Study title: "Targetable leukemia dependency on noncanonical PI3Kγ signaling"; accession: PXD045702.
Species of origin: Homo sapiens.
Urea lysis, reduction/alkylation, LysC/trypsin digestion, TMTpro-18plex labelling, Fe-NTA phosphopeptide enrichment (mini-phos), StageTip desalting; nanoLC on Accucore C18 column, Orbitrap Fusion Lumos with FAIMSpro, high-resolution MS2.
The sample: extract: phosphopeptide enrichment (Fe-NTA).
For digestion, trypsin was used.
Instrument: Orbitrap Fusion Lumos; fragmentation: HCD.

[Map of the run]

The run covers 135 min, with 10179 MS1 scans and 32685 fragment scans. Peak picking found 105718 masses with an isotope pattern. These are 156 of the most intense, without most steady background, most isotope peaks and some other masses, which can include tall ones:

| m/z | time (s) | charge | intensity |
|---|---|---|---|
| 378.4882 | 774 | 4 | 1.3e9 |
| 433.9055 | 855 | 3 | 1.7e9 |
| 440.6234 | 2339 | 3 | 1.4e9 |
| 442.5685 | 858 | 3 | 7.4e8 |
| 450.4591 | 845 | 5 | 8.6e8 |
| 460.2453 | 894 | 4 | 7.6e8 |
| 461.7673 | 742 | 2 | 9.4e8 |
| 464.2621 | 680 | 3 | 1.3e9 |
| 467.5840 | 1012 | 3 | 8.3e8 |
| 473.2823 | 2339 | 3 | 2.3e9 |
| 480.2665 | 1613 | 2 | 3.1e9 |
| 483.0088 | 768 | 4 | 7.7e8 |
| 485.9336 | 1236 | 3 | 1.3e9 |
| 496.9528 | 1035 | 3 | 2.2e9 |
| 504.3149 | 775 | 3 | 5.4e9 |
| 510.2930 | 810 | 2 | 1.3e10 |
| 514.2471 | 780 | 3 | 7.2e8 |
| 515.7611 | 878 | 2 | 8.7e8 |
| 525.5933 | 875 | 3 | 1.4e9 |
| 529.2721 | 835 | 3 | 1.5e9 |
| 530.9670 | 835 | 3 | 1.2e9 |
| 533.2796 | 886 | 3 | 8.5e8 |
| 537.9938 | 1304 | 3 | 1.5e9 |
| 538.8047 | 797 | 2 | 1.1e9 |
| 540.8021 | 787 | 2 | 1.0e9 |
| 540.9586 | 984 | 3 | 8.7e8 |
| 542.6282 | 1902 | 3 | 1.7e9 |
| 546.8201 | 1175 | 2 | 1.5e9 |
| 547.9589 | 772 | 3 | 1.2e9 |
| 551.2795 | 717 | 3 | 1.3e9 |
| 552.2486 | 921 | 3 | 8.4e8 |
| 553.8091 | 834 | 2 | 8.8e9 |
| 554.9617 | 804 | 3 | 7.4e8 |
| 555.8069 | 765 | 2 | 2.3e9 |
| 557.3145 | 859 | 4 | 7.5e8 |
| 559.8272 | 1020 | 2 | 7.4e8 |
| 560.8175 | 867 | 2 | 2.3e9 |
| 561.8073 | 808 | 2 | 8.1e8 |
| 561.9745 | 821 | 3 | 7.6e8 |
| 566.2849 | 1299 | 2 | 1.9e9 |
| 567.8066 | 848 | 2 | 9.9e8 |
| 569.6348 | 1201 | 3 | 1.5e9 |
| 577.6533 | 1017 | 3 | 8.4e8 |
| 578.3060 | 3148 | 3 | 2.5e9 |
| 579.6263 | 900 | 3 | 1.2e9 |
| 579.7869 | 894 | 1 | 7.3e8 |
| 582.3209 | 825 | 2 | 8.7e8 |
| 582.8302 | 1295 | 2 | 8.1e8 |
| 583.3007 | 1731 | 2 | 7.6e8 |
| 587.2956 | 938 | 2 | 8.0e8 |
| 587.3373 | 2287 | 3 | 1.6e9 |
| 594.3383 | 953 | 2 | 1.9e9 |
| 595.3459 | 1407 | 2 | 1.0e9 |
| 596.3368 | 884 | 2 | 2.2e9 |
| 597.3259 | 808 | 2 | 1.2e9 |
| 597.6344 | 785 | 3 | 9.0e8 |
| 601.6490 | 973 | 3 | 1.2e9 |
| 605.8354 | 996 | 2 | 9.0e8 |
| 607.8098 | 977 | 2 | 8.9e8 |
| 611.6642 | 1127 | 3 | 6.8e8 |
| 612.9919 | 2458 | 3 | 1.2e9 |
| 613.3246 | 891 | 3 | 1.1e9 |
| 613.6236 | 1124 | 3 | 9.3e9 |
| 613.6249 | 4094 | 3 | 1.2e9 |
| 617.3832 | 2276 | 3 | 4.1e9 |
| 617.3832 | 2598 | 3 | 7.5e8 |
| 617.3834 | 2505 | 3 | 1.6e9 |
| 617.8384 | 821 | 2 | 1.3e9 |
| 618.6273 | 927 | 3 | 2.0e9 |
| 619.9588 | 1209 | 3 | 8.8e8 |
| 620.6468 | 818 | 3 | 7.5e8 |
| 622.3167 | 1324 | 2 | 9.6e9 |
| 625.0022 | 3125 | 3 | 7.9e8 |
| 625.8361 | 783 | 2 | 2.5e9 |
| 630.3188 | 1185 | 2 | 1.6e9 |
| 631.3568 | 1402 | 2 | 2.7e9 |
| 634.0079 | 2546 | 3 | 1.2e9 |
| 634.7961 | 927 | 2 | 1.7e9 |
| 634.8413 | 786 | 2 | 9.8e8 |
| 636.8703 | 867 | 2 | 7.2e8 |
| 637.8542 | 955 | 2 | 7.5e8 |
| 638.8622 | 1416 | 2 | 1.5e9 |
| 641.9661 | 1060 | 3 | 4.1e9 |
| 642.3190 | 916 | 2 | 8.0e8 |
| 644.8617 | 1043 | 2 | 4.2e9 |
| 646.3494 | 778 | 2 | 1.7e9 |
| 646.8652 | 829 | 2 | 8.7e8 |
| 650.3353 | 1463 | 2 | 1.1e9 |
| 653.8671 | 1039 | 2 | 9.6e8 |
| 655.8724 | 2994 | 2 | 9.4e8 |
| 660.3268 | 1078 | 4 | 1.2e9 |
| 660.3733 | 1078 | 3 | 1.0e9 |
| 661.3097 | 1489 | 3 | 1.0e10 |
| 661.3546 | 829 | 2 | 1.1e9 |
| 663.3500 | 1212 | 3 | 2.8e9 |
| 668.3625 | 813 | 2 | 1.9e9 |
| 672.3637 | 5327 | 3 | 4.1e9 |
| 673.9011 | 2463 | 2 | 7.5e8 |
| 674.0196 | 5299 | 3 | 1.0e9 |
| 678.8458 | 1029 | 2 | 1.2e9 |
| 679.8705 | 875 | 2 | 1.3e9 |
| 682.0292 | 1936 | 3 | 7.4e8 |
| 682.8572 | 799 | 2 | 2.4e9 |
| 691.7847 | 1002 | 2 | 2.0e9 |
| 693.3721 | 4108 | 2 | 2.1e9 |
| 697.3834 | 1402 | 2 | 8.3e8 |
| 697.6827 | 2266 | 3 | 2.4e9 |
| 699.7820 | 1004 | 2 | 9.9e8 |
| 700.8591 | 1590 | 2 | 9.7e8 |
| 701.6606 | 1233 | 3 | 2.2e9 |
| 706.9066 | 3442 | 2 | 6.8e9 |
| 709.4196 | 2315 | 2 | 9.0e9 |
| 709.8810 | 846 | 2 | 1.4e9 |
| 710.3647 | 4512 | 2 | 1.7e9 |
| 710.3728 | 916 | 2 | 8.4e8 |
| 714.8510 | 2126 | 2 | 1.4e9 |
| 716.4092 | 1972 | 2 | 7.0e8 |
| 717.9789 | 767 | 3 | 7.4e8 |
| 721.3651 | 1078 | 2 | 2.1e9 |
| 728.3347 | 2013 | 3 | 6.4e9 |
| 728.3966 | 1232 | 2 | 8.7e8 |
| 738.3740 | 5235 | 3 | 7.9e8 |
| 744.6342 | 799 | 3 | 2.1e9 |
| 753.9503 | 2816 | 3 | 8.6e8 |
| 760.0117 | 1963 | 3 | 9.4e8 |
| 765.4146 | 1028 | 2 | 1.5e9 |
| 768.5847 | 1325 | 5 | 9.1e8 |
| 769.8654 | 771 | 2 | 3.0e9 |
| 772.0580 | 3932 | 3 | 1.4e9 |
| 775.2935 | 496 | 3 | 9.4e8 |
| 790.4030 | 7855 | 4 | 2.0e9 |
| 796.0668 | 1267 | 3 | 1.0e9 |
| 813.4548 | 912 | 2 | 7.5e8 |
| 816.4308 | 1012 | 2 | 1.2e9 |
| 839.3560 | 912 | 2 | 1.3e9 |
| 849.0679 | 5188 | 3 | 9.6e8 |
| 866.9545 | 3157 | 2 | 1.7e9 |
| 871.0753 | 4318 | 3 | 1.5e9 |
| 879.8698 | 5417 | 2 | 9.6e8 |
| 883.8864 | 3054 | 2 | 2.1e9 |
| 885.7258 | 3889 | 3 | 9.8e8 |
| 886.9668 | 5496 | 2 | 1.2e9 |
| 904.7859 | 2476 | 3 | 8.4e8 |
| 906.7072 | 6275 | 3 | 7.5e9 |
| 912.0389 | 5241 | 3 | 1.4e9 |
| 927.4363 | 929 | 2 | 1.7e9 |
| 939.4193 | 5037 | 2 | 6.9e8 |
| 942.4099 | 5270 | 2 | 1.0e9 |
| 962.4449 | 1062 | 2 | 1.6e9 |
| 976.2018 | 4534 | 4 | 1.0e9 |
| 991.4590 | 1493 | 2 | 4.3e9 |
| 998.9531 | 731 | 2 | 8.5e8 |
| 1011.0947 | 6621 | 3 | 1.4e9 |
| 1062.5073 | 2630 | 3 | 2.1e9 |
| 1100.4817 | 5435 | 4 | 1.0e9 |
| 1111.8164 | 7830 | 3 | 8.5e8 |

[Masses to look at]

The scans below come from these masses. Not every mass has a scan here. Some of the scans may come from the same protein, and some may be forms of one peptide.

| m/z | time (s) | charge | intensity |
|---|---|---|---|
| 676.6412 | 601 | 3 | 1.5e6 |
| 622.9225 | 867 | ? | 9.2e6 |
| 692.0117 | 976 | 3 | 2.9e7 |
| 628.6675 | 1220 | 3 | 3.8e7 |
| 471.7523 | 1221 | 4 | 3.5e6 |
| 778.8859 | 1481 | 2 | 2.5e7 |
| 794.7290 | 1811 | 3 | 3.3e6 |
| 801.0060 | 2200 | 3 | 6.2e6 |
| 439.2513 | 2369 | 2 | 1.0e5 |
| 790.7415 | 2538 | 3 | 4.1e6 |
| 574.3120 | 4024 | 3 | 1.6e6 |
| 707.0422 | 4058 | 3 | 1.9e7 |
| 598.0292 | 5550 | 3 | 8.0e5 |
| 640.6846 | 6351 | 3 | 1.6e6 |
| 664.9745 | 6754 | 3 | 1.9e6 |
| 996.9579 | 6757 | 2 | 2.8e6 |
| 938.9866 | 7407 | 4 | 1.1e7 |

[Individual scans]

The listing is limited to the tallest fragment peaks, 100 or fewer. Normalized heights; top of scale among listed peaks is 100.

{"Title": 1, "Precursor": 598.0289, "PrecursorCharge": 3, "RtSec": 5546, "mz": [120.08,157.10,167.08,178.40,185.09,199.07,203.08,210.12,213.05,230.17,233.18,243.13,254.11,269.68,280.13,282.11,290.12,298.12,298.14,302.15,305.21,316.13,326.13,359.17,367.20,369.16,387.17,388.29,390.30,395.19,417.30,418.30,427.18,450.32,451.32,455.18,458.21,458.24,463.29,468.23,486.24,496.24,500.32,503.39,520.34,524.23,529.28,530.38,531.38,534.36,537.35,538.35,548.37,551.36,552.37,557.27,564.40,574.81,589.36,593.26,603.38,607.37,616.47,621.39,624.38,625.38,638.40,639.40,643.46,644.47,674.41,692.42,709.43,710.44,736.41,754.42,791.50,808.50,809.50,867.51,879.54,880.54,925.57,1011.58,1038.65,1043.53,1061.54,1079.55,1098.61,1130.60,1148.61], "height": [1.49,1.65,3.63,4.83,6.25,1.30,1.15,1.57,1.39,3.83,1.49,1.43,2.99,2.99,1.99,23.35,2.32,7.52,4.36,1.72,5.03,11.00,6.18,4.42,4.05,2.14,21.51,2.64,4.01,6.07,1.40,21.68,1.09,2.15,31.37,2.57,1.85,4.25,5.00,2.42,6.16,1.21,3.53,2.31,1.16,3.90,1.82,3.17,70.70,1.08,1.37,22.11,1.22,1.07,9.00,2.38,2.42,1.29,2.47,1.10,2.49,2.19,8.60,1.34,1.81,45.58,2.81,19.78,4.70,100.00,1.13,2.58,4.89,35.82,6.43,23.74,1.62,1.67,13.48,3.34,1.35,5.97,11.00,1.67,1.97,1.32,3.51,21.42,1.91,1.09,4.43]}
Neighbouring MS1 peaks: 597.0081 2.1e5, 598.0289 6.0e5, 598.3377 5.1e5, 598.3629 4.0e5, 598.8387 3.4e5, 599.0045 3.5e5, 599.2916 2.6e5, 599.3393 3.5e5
Assignment: (tmtpro)-ILIPS(-h2o)DIESSK(tmtpro)
How sure: 0.85
Protein: NK-tumor recognition protein (NKTR, P30414)
Peak assignments: internal PS(-h2o) = 167.08 | internal IE = 243.13 | y2^2 = 269.68 | internal S(-h2o)DI-H2O = 280.13 | internal PS(-h2o)D = 282.11 | internal S(-h2o)DI = 298.14 | cleaved tag = 305.21 | a1 = 390.30 | internal IPS(-h2o)D = 395.19 | b1 = 418.30 | internal S(-h2o)DIE = 427.18 | y1 = 451.32 | a2 = 503.39 | y2-H2O = 520.34 | internal PS(-h2o)DIE = 524.23 | b2 = 531.38 | y2 = 538.35 | y8^2 = 574.81 | y3-H2O = 607.37 | a3 = 616.47 | y3 = 625.38 | b3 = 644.47 | y4-H2O = 736.41 | y4 = 754.42 | y5 = 867.51 | b6 = 925.57 | b7 = 1038.65 | y8-H2O = 1130.60 | y8 = 1148.61

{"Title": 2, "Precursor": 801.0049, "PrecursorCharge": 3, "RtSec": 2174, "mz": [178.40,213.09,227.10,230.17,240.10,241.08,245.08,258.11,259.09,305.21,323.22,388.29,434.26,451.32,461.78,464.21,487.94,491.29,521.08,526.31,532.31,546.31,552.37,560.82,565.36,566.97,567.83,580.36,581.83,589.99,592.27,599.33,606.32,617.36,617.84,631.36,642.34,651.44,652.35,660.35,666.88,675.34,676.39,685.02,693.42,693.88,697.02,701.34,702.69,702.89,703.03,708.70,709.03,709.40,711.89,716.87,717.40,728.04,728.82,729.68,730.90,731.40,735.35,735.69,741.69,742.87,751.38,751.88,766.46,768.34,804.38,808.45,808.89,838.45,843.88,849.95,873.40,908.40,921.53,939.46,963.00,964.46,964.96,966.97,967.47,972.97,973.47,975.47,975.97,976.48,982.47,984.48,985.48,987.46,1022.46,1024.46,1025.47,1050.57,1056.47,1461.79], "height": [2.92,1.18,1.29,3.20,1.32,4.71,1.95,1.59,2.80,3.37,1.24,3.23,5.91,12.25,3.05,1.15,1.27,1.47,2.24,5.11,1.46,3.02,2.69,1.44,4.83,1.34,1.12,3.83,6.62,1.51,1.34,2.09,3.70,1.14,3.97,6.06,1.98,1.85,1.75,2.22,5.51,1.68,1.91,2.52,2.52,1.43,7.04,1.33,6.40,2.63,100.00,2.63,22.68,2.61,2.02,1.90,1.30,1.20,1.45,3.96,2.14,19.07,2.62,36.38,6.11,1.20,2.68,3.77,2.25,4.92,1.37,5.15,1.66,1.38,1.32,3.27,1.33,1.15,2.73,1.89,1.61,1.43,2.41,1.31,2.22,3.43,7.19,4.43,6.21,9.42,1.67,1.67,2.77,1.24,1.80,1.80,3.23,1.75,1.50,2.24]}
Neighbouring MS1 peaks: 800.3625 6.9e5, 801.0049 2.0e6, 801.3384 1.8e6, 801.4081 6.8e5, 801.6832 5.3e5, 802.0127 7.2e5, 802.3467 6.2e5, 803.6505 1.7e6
Assignment: (tmtpro)-WDS(ph)ES(ph)NS(ph)ERDVTK(tmtpro)
How sure: 0.90
Protein: NK-tumor recognition protein (NKTR, P30414)
Peak assignments: cleaved tag = 305.21 | y1 = 451.32 | y5^2 = 461.78 | b1 = 491.29 | y6^2 = 526.31 | y2 = 552.37 | y7-H3PO4^2 = 560.82 | b2 = 606.32 | y8-H3PO4^2 = 617.84 | y3 = 651.44 | b3-H3PO4 = 675.34 | y9-H3PO4^2 = 701.34 | y4 = 766.46 | parent-H3PO4^3 = 768.34 | b4-H3PO4 = 804.38

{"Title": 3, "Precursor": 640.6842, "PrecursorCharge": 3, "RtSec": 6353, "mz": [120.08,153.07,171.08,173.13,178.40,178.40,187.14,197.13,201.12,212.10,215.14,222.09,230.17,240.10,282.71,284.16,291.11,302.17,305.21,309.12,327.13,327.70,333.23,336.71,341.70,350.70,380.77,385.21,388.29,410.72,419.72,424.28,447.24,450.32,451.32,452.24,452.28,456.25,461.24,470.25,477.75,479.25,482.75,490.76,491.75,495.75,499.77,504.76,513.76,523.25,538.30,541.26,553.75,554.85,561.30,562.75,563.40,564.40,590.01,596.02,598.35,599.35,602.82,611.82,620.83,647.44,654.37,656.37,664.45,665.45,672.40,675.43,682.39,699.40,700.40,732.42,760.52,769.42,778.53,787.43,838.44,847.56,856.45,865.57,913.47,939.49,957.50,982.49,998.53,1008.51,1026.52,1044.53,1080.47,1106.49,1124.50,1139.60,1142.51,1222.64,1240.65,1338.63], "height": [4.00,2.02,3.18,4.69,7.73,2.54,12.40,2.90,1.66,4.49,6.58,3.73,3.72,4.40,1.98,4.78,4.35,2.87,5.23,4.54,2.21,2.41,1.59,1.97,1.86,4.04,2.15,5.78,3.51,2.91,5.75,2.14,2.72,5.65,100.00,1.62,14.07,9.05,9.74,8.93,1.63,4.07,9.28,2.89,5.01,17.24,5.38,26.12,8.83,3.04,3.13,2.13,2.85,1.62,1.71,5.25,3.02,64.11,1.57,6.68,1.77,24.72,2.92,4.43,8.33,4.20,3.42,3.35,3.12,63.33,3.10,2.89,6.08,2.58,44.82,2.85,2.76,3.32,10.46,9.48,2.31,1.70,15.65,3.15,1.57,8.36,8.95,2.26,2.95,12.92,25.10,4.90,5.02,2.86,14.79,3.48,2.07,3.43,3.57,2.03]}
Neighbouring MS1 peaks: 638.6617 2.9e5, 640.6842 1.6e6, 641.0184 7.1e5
Assignment: (tmtpro)-FFTSS(ph)TSLTLK(tmtpro)
How sure: 0.90
Competing matches: (tmtpro)-FFTS(ph)STSLTLK(tmtpro) 0.05
Localization is not certain.
Protein: Nuclear pore complex protein Nup88 (NUP88, Q99567)
Peak assignments (top candidate): immonium F = 120.08 | internal SL-CO = 173.13 | internal LT-CO = 187.14 | internal LT-H2O = 197.13 | internal SL = 201.12 | internal LT = 215.14 | y2^2 = 282.71 | internal TSL-H2O = 284.16 | internal TSL = 302.17 | cleaved tag = 305.21 | y3^2 = 333.23 | y4-H2O^2 = 380.77 | a1 = 424.28 | y1 = 451.32 | b1 = 452.28 | y2 = 564.40 | b2 = 599.35 | y3-H2O = 647.44 | y3 = 665.45 | a3 = 672.40 | b3-H2O = 682.39 | b3 = 700.40 | y4-H2O = 760.52 | b4-H2O = 769.42 | y4 = 778.53 | b4 = 787.43 | y5-H2O = 847.56 | b5-H3PO4 = 856.45 | y5 = 865.57 | b6-H3PO4 = 957.50 | b7-H3PO4 = 1044.53 | b7-H2O = 1124.50 | b7 = 1142.51 | b9-H2O = 1338.63

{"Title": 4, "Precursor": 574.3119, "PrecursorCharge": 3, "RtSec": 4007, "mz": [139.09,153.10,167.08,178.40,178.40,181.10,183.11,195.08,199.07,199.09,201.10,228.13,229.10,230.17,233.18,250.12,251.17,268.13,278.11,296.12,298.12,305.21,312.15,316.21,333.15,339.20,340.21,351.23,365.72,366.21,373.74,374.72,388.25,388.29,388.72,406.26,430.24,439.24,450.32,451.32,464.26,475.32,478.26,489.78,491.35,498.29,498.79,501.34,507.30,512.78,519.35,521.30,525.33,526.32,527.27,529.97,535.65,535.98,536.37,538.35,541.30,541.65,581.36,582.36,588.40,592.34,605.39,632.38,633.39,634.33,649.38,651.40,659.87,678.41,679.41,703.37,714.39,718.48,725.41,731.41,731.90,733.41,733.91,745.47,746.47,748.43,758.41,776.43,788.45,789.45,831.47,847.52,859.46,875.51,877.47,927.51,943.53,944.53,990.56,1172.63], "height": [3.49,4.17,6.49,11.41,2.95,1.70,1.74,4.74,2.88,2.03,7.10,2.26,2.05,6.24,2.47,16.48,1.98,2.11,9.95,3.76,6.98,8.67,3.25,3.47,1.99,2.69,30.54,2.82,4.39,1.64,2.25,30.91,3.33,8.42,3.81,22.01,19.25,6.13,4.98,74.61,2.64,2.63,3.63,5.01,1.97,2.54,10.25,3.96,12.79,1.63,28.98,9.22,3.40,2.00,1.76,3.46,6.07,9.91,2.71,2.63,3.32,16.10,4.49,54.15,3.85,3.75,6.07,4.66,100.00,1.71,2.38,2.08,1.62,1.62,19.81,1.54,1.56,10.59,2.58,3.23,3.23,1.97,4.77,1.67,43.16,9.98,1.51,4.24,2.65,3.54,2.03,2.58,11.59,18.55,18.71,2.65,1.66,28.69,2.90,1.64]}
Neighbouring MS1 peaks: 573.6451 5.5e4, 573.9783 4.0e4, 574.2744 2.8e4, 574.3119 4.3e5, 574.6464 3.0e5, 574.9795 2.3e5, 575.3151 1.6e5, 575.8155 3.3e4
Assignment: (tmtpro)-TLNLES(ph)PMK(tmtpro)
How sure: 0.99
Protein: SUMO-specific isopeptidase USPL1 (USPL1, Q5W0Q7)
Peak assignments: internal PM-CO = 201.10 | internal LN = 228.13 | internal PM = 229.10 | cleaved tag = 305.21 | y3^2 = 340.21 | y4-H3PO4^2 = 374.72 | b1 = 406.26 | y5-H3PO4^2 = 439.24 | y1 = 451.32 | a2 = 491.35 | b2-H2O = 501.34 | b2 = 519.35 | parent-H3PO4^3 = 541.65 | y2 = 582.36 | a3 = 605.39 | b3 = 633.39 | y3 = 679.41 | a4 = 718.48 | b4 = 746.47 | y4-H3PO4 = 748.43 | a5 = 847.52 | b5 = 875.51 | y5-H3PO4 = 877.47 | b6-H3PO4 = 944.53 | y6-H3PO4 = 990.56 | b8-H3PO4 = 1172.63

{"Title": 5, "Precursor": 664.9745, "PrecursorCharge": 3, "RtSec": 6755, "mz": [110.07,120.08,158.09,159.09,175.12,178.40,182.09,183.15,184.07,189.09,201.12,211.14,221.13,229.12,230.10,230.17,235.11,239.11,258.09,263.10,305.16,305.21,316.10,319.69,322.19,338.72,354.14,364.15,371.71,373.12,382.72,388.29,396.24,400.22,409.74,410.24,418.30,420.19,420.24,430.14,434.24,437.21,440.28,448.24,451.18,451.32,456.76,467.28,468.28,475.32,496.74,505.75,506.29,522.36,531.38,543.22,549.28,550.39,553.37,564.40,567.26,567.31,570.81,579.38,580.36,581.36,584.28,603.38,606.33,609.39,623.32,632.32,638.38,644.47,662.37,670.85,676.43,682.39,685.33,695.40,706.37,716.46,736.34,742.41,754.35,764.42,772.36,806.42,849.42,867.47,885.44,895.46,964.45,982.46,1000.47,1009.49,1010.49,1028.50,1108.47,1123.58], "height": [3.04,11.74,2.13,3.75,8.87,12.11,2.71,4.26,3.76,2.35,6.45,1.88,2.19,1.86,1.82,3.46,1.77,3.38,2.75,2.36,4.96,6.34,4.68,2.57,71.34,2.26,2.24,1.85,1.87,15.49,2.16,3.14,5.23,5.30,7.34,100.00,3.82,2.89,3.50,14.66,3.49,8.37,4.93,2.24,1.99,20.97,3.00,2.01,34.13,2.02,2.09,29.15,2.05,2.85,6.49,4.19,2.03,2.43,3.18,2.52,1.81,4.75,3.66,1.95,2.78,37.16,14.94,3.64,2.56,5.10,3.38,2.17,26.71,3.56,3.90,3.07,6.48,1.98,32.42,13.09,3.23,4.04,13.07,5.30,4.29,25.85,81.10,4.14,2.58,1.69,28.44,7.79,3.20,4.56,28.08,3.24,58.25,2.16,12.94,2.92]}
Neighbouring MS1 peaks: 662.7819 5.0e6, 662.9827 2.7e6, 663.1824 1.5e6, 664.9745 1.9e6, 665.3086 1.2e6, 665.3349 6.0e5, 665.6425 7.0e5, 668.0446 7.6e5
Assignment: (tmtpro)-YLGGS(ph)MDLSTFDFR
How sure: 0.99
Protein: Methyl-CpG-binding domain protein 3 (MBD3, O95983)
Peak assignments: immonium F = 120.08 | y1-NH3 = 158.09 | y1 = 175.12 | internal ST = 189.09 | internal LS = 201.12 | internal DL = 229.12 | internal FD-CO = 235.11 | internal FD = 263.10 | y2-NH3 = 305.16 | cleaved tag = 305.21 | y2 = 322.19 | internal TFD = 364.15 | y3-NH3 = 420.19 | y3 = 437.21 | a1 = 440.28 | internal STFD = 451.18 | b1 = 468.28 | a2 = 553.37 | y4-NH3 = 567.26 | b2 = 581.36 | y4 = 584.28 | b3 = 638.38 | y5 = 685.33 | b4 = 695.40 | y6-H2O = 754.35 | b5-H3PO4 = 764.42 | y6 = 772.36 | y7 = 885.44 | b6-H3PO4 = 895.46 | y8-H2O = 982.46 | y8 = 1000.47 | b7-H3PO4 = 1010.49 | b7 = 1108.47 | b8-H3PO4 = 1123.58

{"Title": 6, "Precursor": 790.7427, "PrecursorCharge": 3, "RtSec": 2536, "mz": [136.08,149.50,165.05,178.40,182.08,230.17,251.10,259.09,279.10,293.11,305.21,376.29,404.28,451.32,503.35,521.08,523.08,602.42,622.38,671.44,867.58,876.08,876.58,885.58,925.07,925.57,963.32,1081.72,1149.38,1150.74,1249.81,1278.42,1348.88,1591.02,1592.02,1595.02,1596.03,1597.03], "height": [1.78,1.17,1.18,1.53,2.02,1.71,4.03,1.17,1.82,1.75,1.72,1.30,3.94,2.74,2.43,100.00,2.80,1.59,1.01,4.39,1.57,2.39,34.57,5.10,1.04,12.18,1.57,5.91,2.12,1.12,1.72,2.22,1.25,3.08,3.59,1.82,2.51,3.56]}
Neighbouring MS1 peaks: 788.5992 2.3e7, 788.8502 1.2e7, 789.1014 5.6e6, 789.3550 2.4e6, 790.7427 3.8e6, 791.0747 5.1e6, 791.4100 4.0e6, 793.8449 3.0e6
Assignment: (tmtpro)-QDHNYC(cam)S(ph)PTK(tmtpro)K(tmtpro)
How sure: 0.70
Protein: SUMO-specific isopeptidase USPL1 (USPL1, Q5W0Q7), if the peptide is right
Peak assignments: immonium Y = 136.08 | cleaved tag = 305.21 | y1 = 451.32 | y4 = 1081.72 | y5-H3PO4 = 1150.74

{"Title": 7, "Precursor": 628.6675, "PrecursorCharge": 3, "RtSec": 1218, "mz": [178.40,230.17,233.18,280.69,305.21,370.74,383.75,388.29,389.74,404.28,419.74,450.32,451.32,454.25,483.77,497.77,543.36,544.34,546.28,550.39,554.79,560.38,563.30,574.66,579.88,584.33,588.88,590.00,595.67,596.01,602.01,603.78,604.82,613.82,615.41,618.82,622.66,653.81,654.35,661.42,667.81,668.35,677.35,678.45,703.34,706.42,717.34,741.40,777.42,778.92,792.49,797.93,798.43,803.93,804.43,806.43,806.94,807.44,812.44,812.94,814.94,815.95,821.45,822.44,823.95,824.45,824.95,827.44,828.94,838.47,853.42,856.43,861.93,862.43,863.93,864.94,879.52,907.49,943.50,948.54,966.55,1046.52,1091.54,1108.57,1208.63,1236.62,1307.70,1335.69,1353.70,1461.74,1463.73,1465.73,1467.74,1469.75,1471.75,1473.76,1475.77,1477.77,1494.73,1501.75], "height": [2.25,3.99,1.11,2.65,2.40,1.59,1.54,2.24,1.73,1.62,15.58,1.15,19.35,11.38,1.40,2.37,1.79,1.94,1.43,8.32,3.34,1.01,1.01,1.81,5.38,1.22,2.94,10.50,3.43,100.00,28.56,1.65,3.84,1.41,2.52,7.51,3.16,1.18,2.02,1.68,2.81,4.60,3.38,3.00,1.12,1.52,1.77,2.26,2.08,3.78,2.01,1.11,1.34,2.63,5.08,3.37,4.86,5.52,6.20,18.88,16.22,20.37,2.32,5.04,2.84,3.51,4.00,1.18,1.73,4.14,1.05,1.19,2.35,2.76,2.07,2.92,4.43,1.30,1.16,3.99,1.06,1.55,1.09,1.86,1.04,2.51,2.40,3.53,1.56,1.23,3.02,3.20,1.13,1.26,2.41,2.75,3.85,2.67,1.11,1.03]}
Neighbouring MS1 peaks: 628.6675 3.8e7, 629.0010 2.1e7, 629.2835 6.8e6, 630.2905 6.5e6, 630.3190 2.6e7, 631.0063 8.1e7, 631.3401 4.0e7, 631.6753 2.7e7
Assignment: (tmtpro)-VRYDS(ph)SNQVK(tmtpro)
How sure: 0.99
Protein: Methyl-CpG-binding domain protein 3 (MBD3, O95983)
Peak assignments: b2^2 = 280.69 | cleaved tag = 305.21 | b1 = 404.28 | b4^2 = 419.74 | y1 = 451.32 | b5-H3PO4^2 = 454.25 | b6-H3PO4^2 = 497.77 | b2-NH3 = 543.36 | y2 = 550.39 | b7-H3PO4^2 = 554.79 | parent-H3PO4^3 = 596.01 | b7^2 = 603.78 | y8-H3PO4^2 = 613.82 | b8-H3PO4^2 = 618.82 | parent-H2O^3 = 622.66 | y8-H2O^2 = 653.81 | y3-NH3 = 661.42 | b8^2 = 667.81 | b9-H3PO4^2 = 668.35 | y3 = 678.45 | b3-NH3 = 706.42 | b9^2 = 717.34 | y4 = 792.49 | b4-NH3 = 821.45 | b4 = 838.47 | y5 = 879.52 | b5-H3PO4 = 907.49 | y6-H3PO4 = 948.54 | y6 = 1046.52 | b7-H3PO4 = 1108.57 | b8-H3PO4 = 1236.62 | b9-H3PO4 = 1335.69

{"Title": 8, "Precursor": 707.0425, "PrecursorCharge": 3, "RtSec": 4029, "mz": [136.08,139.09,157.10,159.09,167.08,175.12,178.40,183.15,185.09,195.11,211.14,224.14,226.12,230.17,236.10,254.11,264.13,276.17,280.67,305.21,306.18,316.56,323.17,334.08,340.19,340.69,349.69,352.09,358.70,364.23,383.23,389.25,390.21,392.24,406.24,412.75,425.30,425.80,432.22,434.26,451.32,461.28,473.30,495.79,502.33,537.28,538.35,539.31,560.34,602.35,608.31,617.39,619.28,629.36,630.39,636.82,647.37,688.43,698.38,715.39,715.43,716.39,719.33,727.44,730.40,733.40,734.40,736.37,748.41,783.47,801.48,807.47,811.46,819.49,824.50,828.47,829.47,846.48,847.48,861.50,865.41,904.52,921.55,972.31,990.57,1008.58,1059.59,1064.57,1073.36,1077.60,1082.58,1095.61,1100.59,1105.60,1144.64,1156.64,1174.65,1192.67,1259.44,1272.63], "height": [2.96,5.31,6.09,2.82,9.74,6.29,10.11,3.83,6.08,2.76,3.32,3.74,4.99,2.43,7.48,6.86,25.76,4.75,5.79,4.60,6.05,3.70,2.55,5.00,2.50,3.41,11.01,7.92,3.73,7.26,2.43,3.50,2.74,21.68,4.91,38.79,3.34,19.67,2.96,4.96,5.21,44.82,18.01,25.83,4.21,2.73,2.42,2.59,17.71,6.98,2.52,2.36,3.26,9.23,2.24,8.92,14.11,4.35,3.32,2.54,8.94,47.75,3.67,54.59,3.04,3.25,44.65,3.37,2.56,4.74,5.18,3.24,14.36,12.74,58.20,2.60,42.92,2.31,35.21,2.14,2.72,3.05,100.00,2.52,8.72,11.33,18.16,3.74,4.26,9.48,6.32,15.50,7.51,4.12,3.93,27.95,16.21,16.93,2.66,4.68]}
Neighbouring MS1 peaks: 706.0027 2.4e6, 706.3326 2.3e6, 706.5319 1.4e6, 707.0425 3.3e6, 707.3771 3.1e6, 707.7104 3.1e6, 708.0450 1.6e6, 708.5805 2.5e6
Assignment: (tmtpro)-PASSSLPSS(ph)PPPQLLTR
How sure: 0.70
Competing matches: (tmtpro)-PASSSLPS(ph)SPPPQLLTR 0.25
Localization is not certain.
Protein: Nuclear pore complex protein Nup88 (NUP88, Q99567)
Peak assignments (top candidate): internal PS-CO = 157.10 | internal PS-H2O = 167.08 | y1 = 175.12 | internal LP-CO = 183.15 | internal PS = 185.09 | internal PP = 195.11 | internal LP = 211.14 | internal PQ = 226.12 | y2 = 276.17 | cleaved tag = 305.21 | internal PPQ = 323.17 | internal PSS(ph)-H2O = 334.08 | internal PSS(ph) = 352.09 | y6^2 = 364.23 | y3 = 389.25 | y7^2 = 412.75 | y8^2 = 461.28 | b2 = 473.30 | y9-H3PO4^2 = 495.79 | y4 = 502.33 | y10-H3PO4^2 = 539.31 | b3 = 560.34 | b4-H2O = 629.36 | y5 = 630.39 | y11^2 = 636.82 | b4 = 647.37 | b5-H2O = 716.39 | y6 = 727.44 | b5 = 734.40 | y7-NH3 = 807.47 | a6 = 819.49 | y7 = 824.50 | b6-H2O = 829.47 | b6 = 847.48 | y8-NH3 = 904.52 | y8 = 921.55 | y9-H3PO4 = 990.57 | y10-H3PO4 = 1077.60 | b9-H3PO4 = 1100.59 | y11-H3PO4 = 1174.65 | y11 = 1272.63

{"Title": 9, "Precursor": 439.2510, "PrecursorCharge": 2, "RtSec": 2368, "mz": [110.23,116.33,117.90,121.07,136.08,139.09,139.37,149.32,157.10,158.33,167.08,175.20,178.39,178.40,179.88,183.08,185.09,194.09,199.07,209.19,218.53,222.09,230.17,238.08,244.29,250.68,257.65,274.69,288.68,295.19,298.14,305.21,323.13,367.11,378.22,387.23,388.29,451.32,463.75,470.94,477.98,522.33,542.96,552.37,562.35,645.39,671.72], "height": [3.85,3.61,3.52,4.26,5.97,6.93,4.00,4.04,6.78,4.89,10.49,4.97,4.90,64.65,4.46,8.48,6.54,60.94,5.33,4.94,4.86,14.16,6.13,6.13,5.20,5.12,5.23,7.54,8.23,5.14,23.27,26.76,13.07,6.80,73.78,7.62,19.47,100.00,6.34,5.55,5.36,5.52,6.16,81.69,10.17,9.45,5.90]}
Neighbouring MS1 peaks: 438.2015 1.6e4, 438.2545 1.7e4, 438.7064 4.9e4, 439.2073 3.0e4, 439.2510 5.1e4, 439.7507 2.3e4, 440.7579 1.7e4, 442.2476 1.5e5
Assignment: unidentified

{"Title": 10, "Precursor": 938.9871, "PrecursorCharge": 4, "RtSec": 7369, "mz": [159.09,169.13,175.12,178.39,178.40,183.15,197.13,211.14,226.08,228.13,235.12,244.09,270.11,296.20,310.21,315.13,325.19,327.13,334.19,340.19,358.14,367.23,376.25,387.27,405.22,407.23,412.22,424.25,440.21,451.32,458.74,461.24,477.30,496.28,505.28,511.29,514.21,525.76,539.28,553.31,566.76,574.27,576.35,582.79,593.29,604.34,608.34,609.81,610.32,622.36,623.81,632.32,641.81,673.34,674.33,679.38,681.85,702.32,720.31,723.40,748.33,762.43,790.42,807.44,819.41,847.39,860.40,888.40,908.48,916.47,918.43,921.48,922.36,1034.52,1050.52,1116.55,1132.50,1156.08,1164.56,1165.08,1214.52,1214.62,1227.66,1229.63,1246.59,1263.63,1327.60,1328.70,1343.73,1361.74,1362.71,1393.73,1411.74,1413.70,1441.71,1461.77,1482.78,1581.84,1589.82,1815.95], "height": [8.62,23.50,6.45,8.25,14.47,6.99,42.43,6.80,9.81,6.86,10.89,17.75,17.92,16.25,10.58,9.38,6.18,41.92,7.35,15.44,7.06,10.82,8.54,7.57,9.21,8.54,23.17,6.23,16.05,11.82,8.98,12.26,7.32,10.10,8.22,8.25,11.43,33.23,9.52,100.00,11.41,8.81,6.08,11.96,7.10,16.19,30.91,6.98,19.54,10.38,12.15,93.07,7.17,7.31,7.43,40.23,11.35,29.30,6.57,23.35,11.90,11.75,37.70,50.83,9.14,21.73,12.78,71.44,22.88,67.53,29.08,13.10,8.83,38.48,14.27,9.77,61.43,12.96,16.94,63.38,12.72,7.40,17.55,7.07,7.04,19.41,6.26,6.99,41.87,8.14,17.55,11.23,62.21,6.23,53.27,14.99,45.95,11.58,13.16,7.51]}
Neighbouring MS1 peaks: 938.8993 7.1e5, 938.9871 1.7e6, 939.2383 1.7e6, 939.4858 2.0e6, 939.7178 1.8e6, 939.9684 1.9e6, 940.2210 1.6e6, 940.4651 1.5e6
Assignment: (tmtpro)-ATMAQNENVVVQPVVAENIPVIPLSDS(ph)PPPSR
How sure: 0.95
Protein: NK-tumor recognition protein (NKTR, P30414)
Peak assignments: y1 = 175.12 | internal PVV = 296.20 | internal IPV = 310.21 | internal AEN = 315.13 | internal VQP = 325.19 | internal NEN = 358.14 | internal PVVA = 367.23 | b1 = 376.25 | internal VVQP = 424.25 | b2 = 477.30 | internal PVVAE = 496.28 | y5 = 553.31 | y10^2 = 566.76 | b3 = 608.34 | internal PVVAEN = 610.32 | b4 = 679.38 | y6 = 720.31 | b5 = 807.44 | b6 = 921.48 | y8 = 922.36 | y10-H3PO4 = 1034.52 | b7 = 1050.52 | y10 = 1132.50 | b8 = 1164.56 | b9-NH3 = 1246.59 | b9 = 1263.63 | y13-H3PO4 = 1343.73 | b10 = 1362.71 | y13 = 1441.71 | b11 = 1461.77 | b12 = 1589.82

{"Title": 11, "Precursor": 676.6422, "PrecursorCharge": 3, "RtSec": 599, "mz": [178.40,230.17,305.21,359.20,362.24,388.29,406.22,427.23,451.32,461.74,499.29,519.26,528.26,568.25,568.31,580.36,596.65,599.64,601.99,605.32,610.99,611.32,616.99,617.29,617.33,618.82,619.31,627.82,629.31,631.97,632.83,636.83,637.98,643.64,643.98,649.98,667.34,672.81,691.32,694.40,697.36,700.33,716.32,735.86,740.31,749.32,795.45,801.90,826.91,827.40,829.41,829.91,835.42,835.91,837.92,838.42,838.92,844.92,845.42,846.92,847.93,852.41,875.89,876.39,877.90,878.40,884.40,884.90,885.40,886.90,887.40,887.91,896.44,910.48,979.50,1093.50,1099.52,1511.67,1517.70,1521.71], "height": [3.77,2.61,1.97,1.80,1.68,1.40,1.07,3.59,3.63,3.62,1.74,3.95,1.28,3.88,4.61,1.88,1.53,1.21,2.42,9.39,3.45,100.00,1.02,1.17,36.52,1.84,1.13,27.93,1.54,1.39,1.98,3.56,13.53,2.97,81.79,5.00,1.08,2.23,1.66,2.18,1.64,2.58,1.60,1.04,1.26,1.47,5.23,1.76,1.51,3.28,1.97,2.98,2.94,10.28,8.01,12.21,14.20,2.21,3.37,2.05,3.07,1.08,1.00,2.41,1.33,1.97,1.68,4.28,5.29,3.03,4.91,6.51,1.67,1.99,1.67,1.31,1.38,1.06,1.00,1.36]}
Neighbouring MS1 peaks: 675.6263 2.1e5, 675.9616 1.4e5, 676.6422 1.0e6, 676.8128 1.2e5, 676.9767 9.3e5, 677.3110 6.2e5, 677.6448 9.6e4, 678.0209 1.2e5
Assignment: (tmtpro)-GHS(ph)ERS(ph)DTNEK(tmtpro)
How sure: 0.99
Protein: NK-tumor recognition protein (NKTR, P30414)
Peak assignments: cleaved tag = 305.21 | b1 = 362.24 | b5-H3PO4^2 = 427.23 | y1 = 451.32 | b2 = 499.29 | b7-H3PO4^2 = 568.25 | b3-H3PO4 = 568.31 | y2 = 580.36 | y7^2 = 617.29 | y8-H3PO4^2 = 632.83 | parent-H3PO4^3 = 643.98 | y8-H2O^2 = 672.81 | y3 = 694.40 | b4-H3PO4 = 697.36 | y9-H3PO4^2 = 716.32 | b10-H3PO4^2 = 740.31 | y4 = 795.45 | y5 = 910.48 | y6-H3PO4 = 979.50

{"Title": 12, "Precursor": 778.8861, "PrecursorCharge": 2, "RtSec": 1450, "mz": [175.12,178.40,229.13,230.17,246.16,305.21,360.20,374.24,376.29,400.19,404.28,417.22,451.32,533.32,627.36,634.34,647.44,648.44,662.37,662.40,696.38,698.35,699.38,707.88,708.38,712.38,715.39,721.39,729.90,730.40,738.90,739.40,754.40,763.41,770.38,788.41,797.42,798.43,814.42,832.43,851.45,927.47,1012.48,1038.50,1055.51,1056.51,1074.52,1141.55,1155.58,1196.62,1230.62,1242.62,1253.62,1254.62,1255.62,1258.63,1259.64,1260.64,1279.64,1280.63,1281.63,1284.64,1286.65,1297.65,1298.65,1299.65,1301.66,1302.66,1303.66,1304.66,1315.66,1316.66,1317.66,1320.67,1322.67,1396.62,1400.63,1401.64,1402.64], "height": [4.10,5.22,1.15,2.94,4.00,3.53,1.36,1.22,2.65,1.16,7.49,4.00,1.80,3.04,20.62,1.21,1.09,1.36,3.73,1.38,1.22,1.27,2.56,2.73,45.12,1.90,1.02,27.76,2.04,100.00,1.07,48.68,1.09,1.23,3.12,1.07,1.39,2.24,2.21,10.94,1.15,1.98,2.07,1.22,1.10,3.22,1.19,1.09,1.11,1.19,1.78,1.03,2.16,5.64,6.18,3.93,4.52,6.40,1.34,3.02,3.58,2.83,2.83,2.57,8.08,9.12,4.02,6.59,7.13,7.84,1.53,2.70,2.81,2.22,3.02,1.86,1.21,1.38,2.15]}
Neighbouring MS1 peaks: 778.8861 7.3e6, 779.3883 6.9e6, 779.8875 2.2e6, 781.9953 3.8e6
Assignment: (tmtpro)-VEETS(ph)PLGNAR
How sure: 0.99
Protein: NK-tumor recognition protein (NKTR, P30414)
Peak assignments: y1 = 175.12 | y2-NH3 = 229.13 | y2 = 246.16 | cleaved tag = 305.21 | y3 = 360.20 | a1 = 376.29 | y4-NH3 = 400.19 | b1 = 404.28 | y4 = 417.22 | b2 = 533.32 | y6 = 627.36 | b3 = 662.37 | y7-H3PO4 = 696.38 | parent-H3PO4^2 = 729.90 | b4 = 763.41 | y8-H3PO4 = 797.42 | b5-H3PO4 = 832.43 | y10-H3PO4 = 1055.51

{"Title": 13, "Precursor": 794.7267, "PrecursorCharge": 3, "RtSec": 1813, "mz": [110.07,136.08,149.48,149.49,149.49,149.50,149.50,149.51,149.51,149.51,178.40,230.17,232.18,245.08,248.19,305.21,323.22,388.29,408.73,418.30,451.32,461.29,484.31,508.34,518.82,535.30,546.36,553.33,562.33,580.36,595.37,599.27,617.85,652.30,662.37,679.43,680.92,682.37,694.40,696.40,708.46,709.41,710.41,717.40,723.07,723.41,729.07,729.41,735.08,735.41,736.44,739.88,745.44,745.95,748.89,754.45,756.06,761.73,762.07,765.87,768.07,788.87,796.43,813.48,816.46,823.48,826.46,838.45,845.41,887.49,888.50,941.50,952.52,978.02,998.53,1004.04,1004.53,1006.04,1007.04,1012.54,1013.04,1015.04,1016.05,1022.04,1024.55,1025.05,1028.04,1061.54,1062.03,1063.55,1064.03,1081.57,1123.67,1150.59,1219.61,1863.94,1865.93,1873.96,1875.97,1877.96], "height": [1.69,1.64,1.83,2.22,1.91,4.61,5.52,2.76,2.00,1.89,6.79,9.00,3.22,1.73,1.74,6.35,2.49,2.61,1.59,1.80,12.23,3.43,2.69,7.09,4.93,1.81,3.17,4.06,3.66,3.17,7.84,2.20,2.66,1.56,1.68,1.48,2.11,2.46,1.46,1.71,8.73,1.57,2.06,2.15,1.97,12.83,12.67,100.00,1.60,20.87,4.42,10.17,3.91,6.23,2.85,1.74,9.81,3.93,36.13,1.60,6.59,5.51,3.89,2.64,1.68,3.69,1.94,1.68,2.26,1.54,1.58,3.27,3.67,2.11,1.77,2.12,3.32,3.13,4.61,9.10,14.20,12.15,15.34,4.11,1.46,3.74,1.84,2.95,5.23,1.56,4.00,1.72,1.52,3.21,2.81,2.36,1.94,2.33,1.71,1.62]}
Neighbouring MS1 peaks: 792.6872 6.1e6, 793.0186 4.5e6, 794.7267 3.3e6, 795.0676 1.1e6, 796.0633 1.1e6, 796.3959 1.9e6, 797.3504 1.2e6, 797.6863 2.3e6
Assignment: (tmtpro)-TEK(tmtpro)S(ph)S(ph)EEDLSGK(tmtpro)
How sure: 0.99
Protein: NK-tumor recognition protein (NKTR, P30414)
Peak assignments: cleaved tag = 305.21 | y1 = 451.32 | b3^2 = 484.31 | y2 = 508.34 | b4-H3PO4^2 = 518.82 | b2 = 535.30 | y3 = 595.37 | y4 = 708.46 | parent-H3PO4^3 = 762.07 | b8-H3PO4^2 = 788.87 | y5 = 823.48 | b9-H3PO4^2 = 845.41 | y6 = 952.52 | y7-H2O = 1063.55 | y7 = 1081.57 | y8-H3PO4 = 1150.59

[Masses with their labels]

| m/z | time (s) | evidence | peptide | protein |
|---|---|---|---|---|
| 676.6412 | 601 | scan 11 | (tmtpro)-GHS(ph)ERS(ph)DTNEK(tmtpro) | NKTR |
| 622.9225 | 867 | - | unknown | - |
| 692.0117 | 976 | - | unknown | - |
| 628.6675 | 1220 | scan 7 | (tmtpro)-VRYDS(ph)SNQVK(tmtpro) | MBD3 |
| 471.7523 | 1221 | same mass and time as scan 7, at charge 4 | (tmtpro)-VRYDS(ph)SNQVK(tmtpro) | MBD3 |
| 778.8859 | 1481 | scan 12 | (tmtpro)-VEETS(ph)PLGNAR | NKTR |
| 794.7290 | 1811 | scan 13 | (tmtpro)-TEK(tmtpro)S(ph)S(ph)EEDLSGK(tmtpro) | NKTR |
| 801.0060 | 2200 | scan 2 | (tmtpro)-WDS(ph)ES(ph)NS(ph)ERDVTK(tmtpro) | NKTR |
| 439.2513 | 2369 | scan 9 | unknown | - |
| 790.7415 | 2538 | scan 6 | (tmtpro)-QDHNYC(cam)S(ph)PTK(tmtpro)K(tmtpro) (uncertain) | USPL1, if the peptide is right |
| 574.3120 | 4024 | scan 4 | (tmtpro)-TLNLES(ph)PMK(tmtpro) | USPL1 |
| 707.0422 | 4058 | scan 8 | (tmtpro)-PASSSLPSS(ph)PPPQLLTR (site uncertain) | NUP88 |
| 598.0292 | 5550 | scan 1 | (tmtpro)-ILIPS(-h2o)DIESSK(tmtpro) | NKTR |
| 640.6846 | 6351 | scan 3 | (tmtpro)-FFTSS(ph)TSLTLK(tmtpro) (site uncertain) | NUP88 |
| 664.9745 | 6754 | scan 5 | (tmtpro)-YLGGS(ph)MDLSTFDFR | MBD3 |
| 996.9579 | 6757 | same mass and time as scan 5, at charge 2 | (tmtpro)-YLGGS(ph)MDLSTFDFR | MBD3 |
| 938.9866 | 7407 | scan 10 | (tmtpro)-ATMAQNENVVVQPVVAENIPVIPLSDS(ph)PPPSR | NKTR |

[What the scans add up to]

- Scans 1, 2, 10, 11, 12 and 13: 6 peptides of NK-tumor recognition protein (NKTR, P30414). These scans cover residues 258-268, 459-469, 587-618, 885-897, 1058-1069 and 1142-1152 of its 1462 residues.
- Scans 3 and 8: 2 peptides of Nuclear pore complex protein Nup88 (NUP88, Q99567). These scans cover residues 42-58 and 164-174 of its 741 residues.
- Scans 5 and 7: 2 peptides of Methyl-CpG-binding domain protein 3 (MBD3, O95983). These scans cover residues 52-65 and 81-90 of its 291 residues.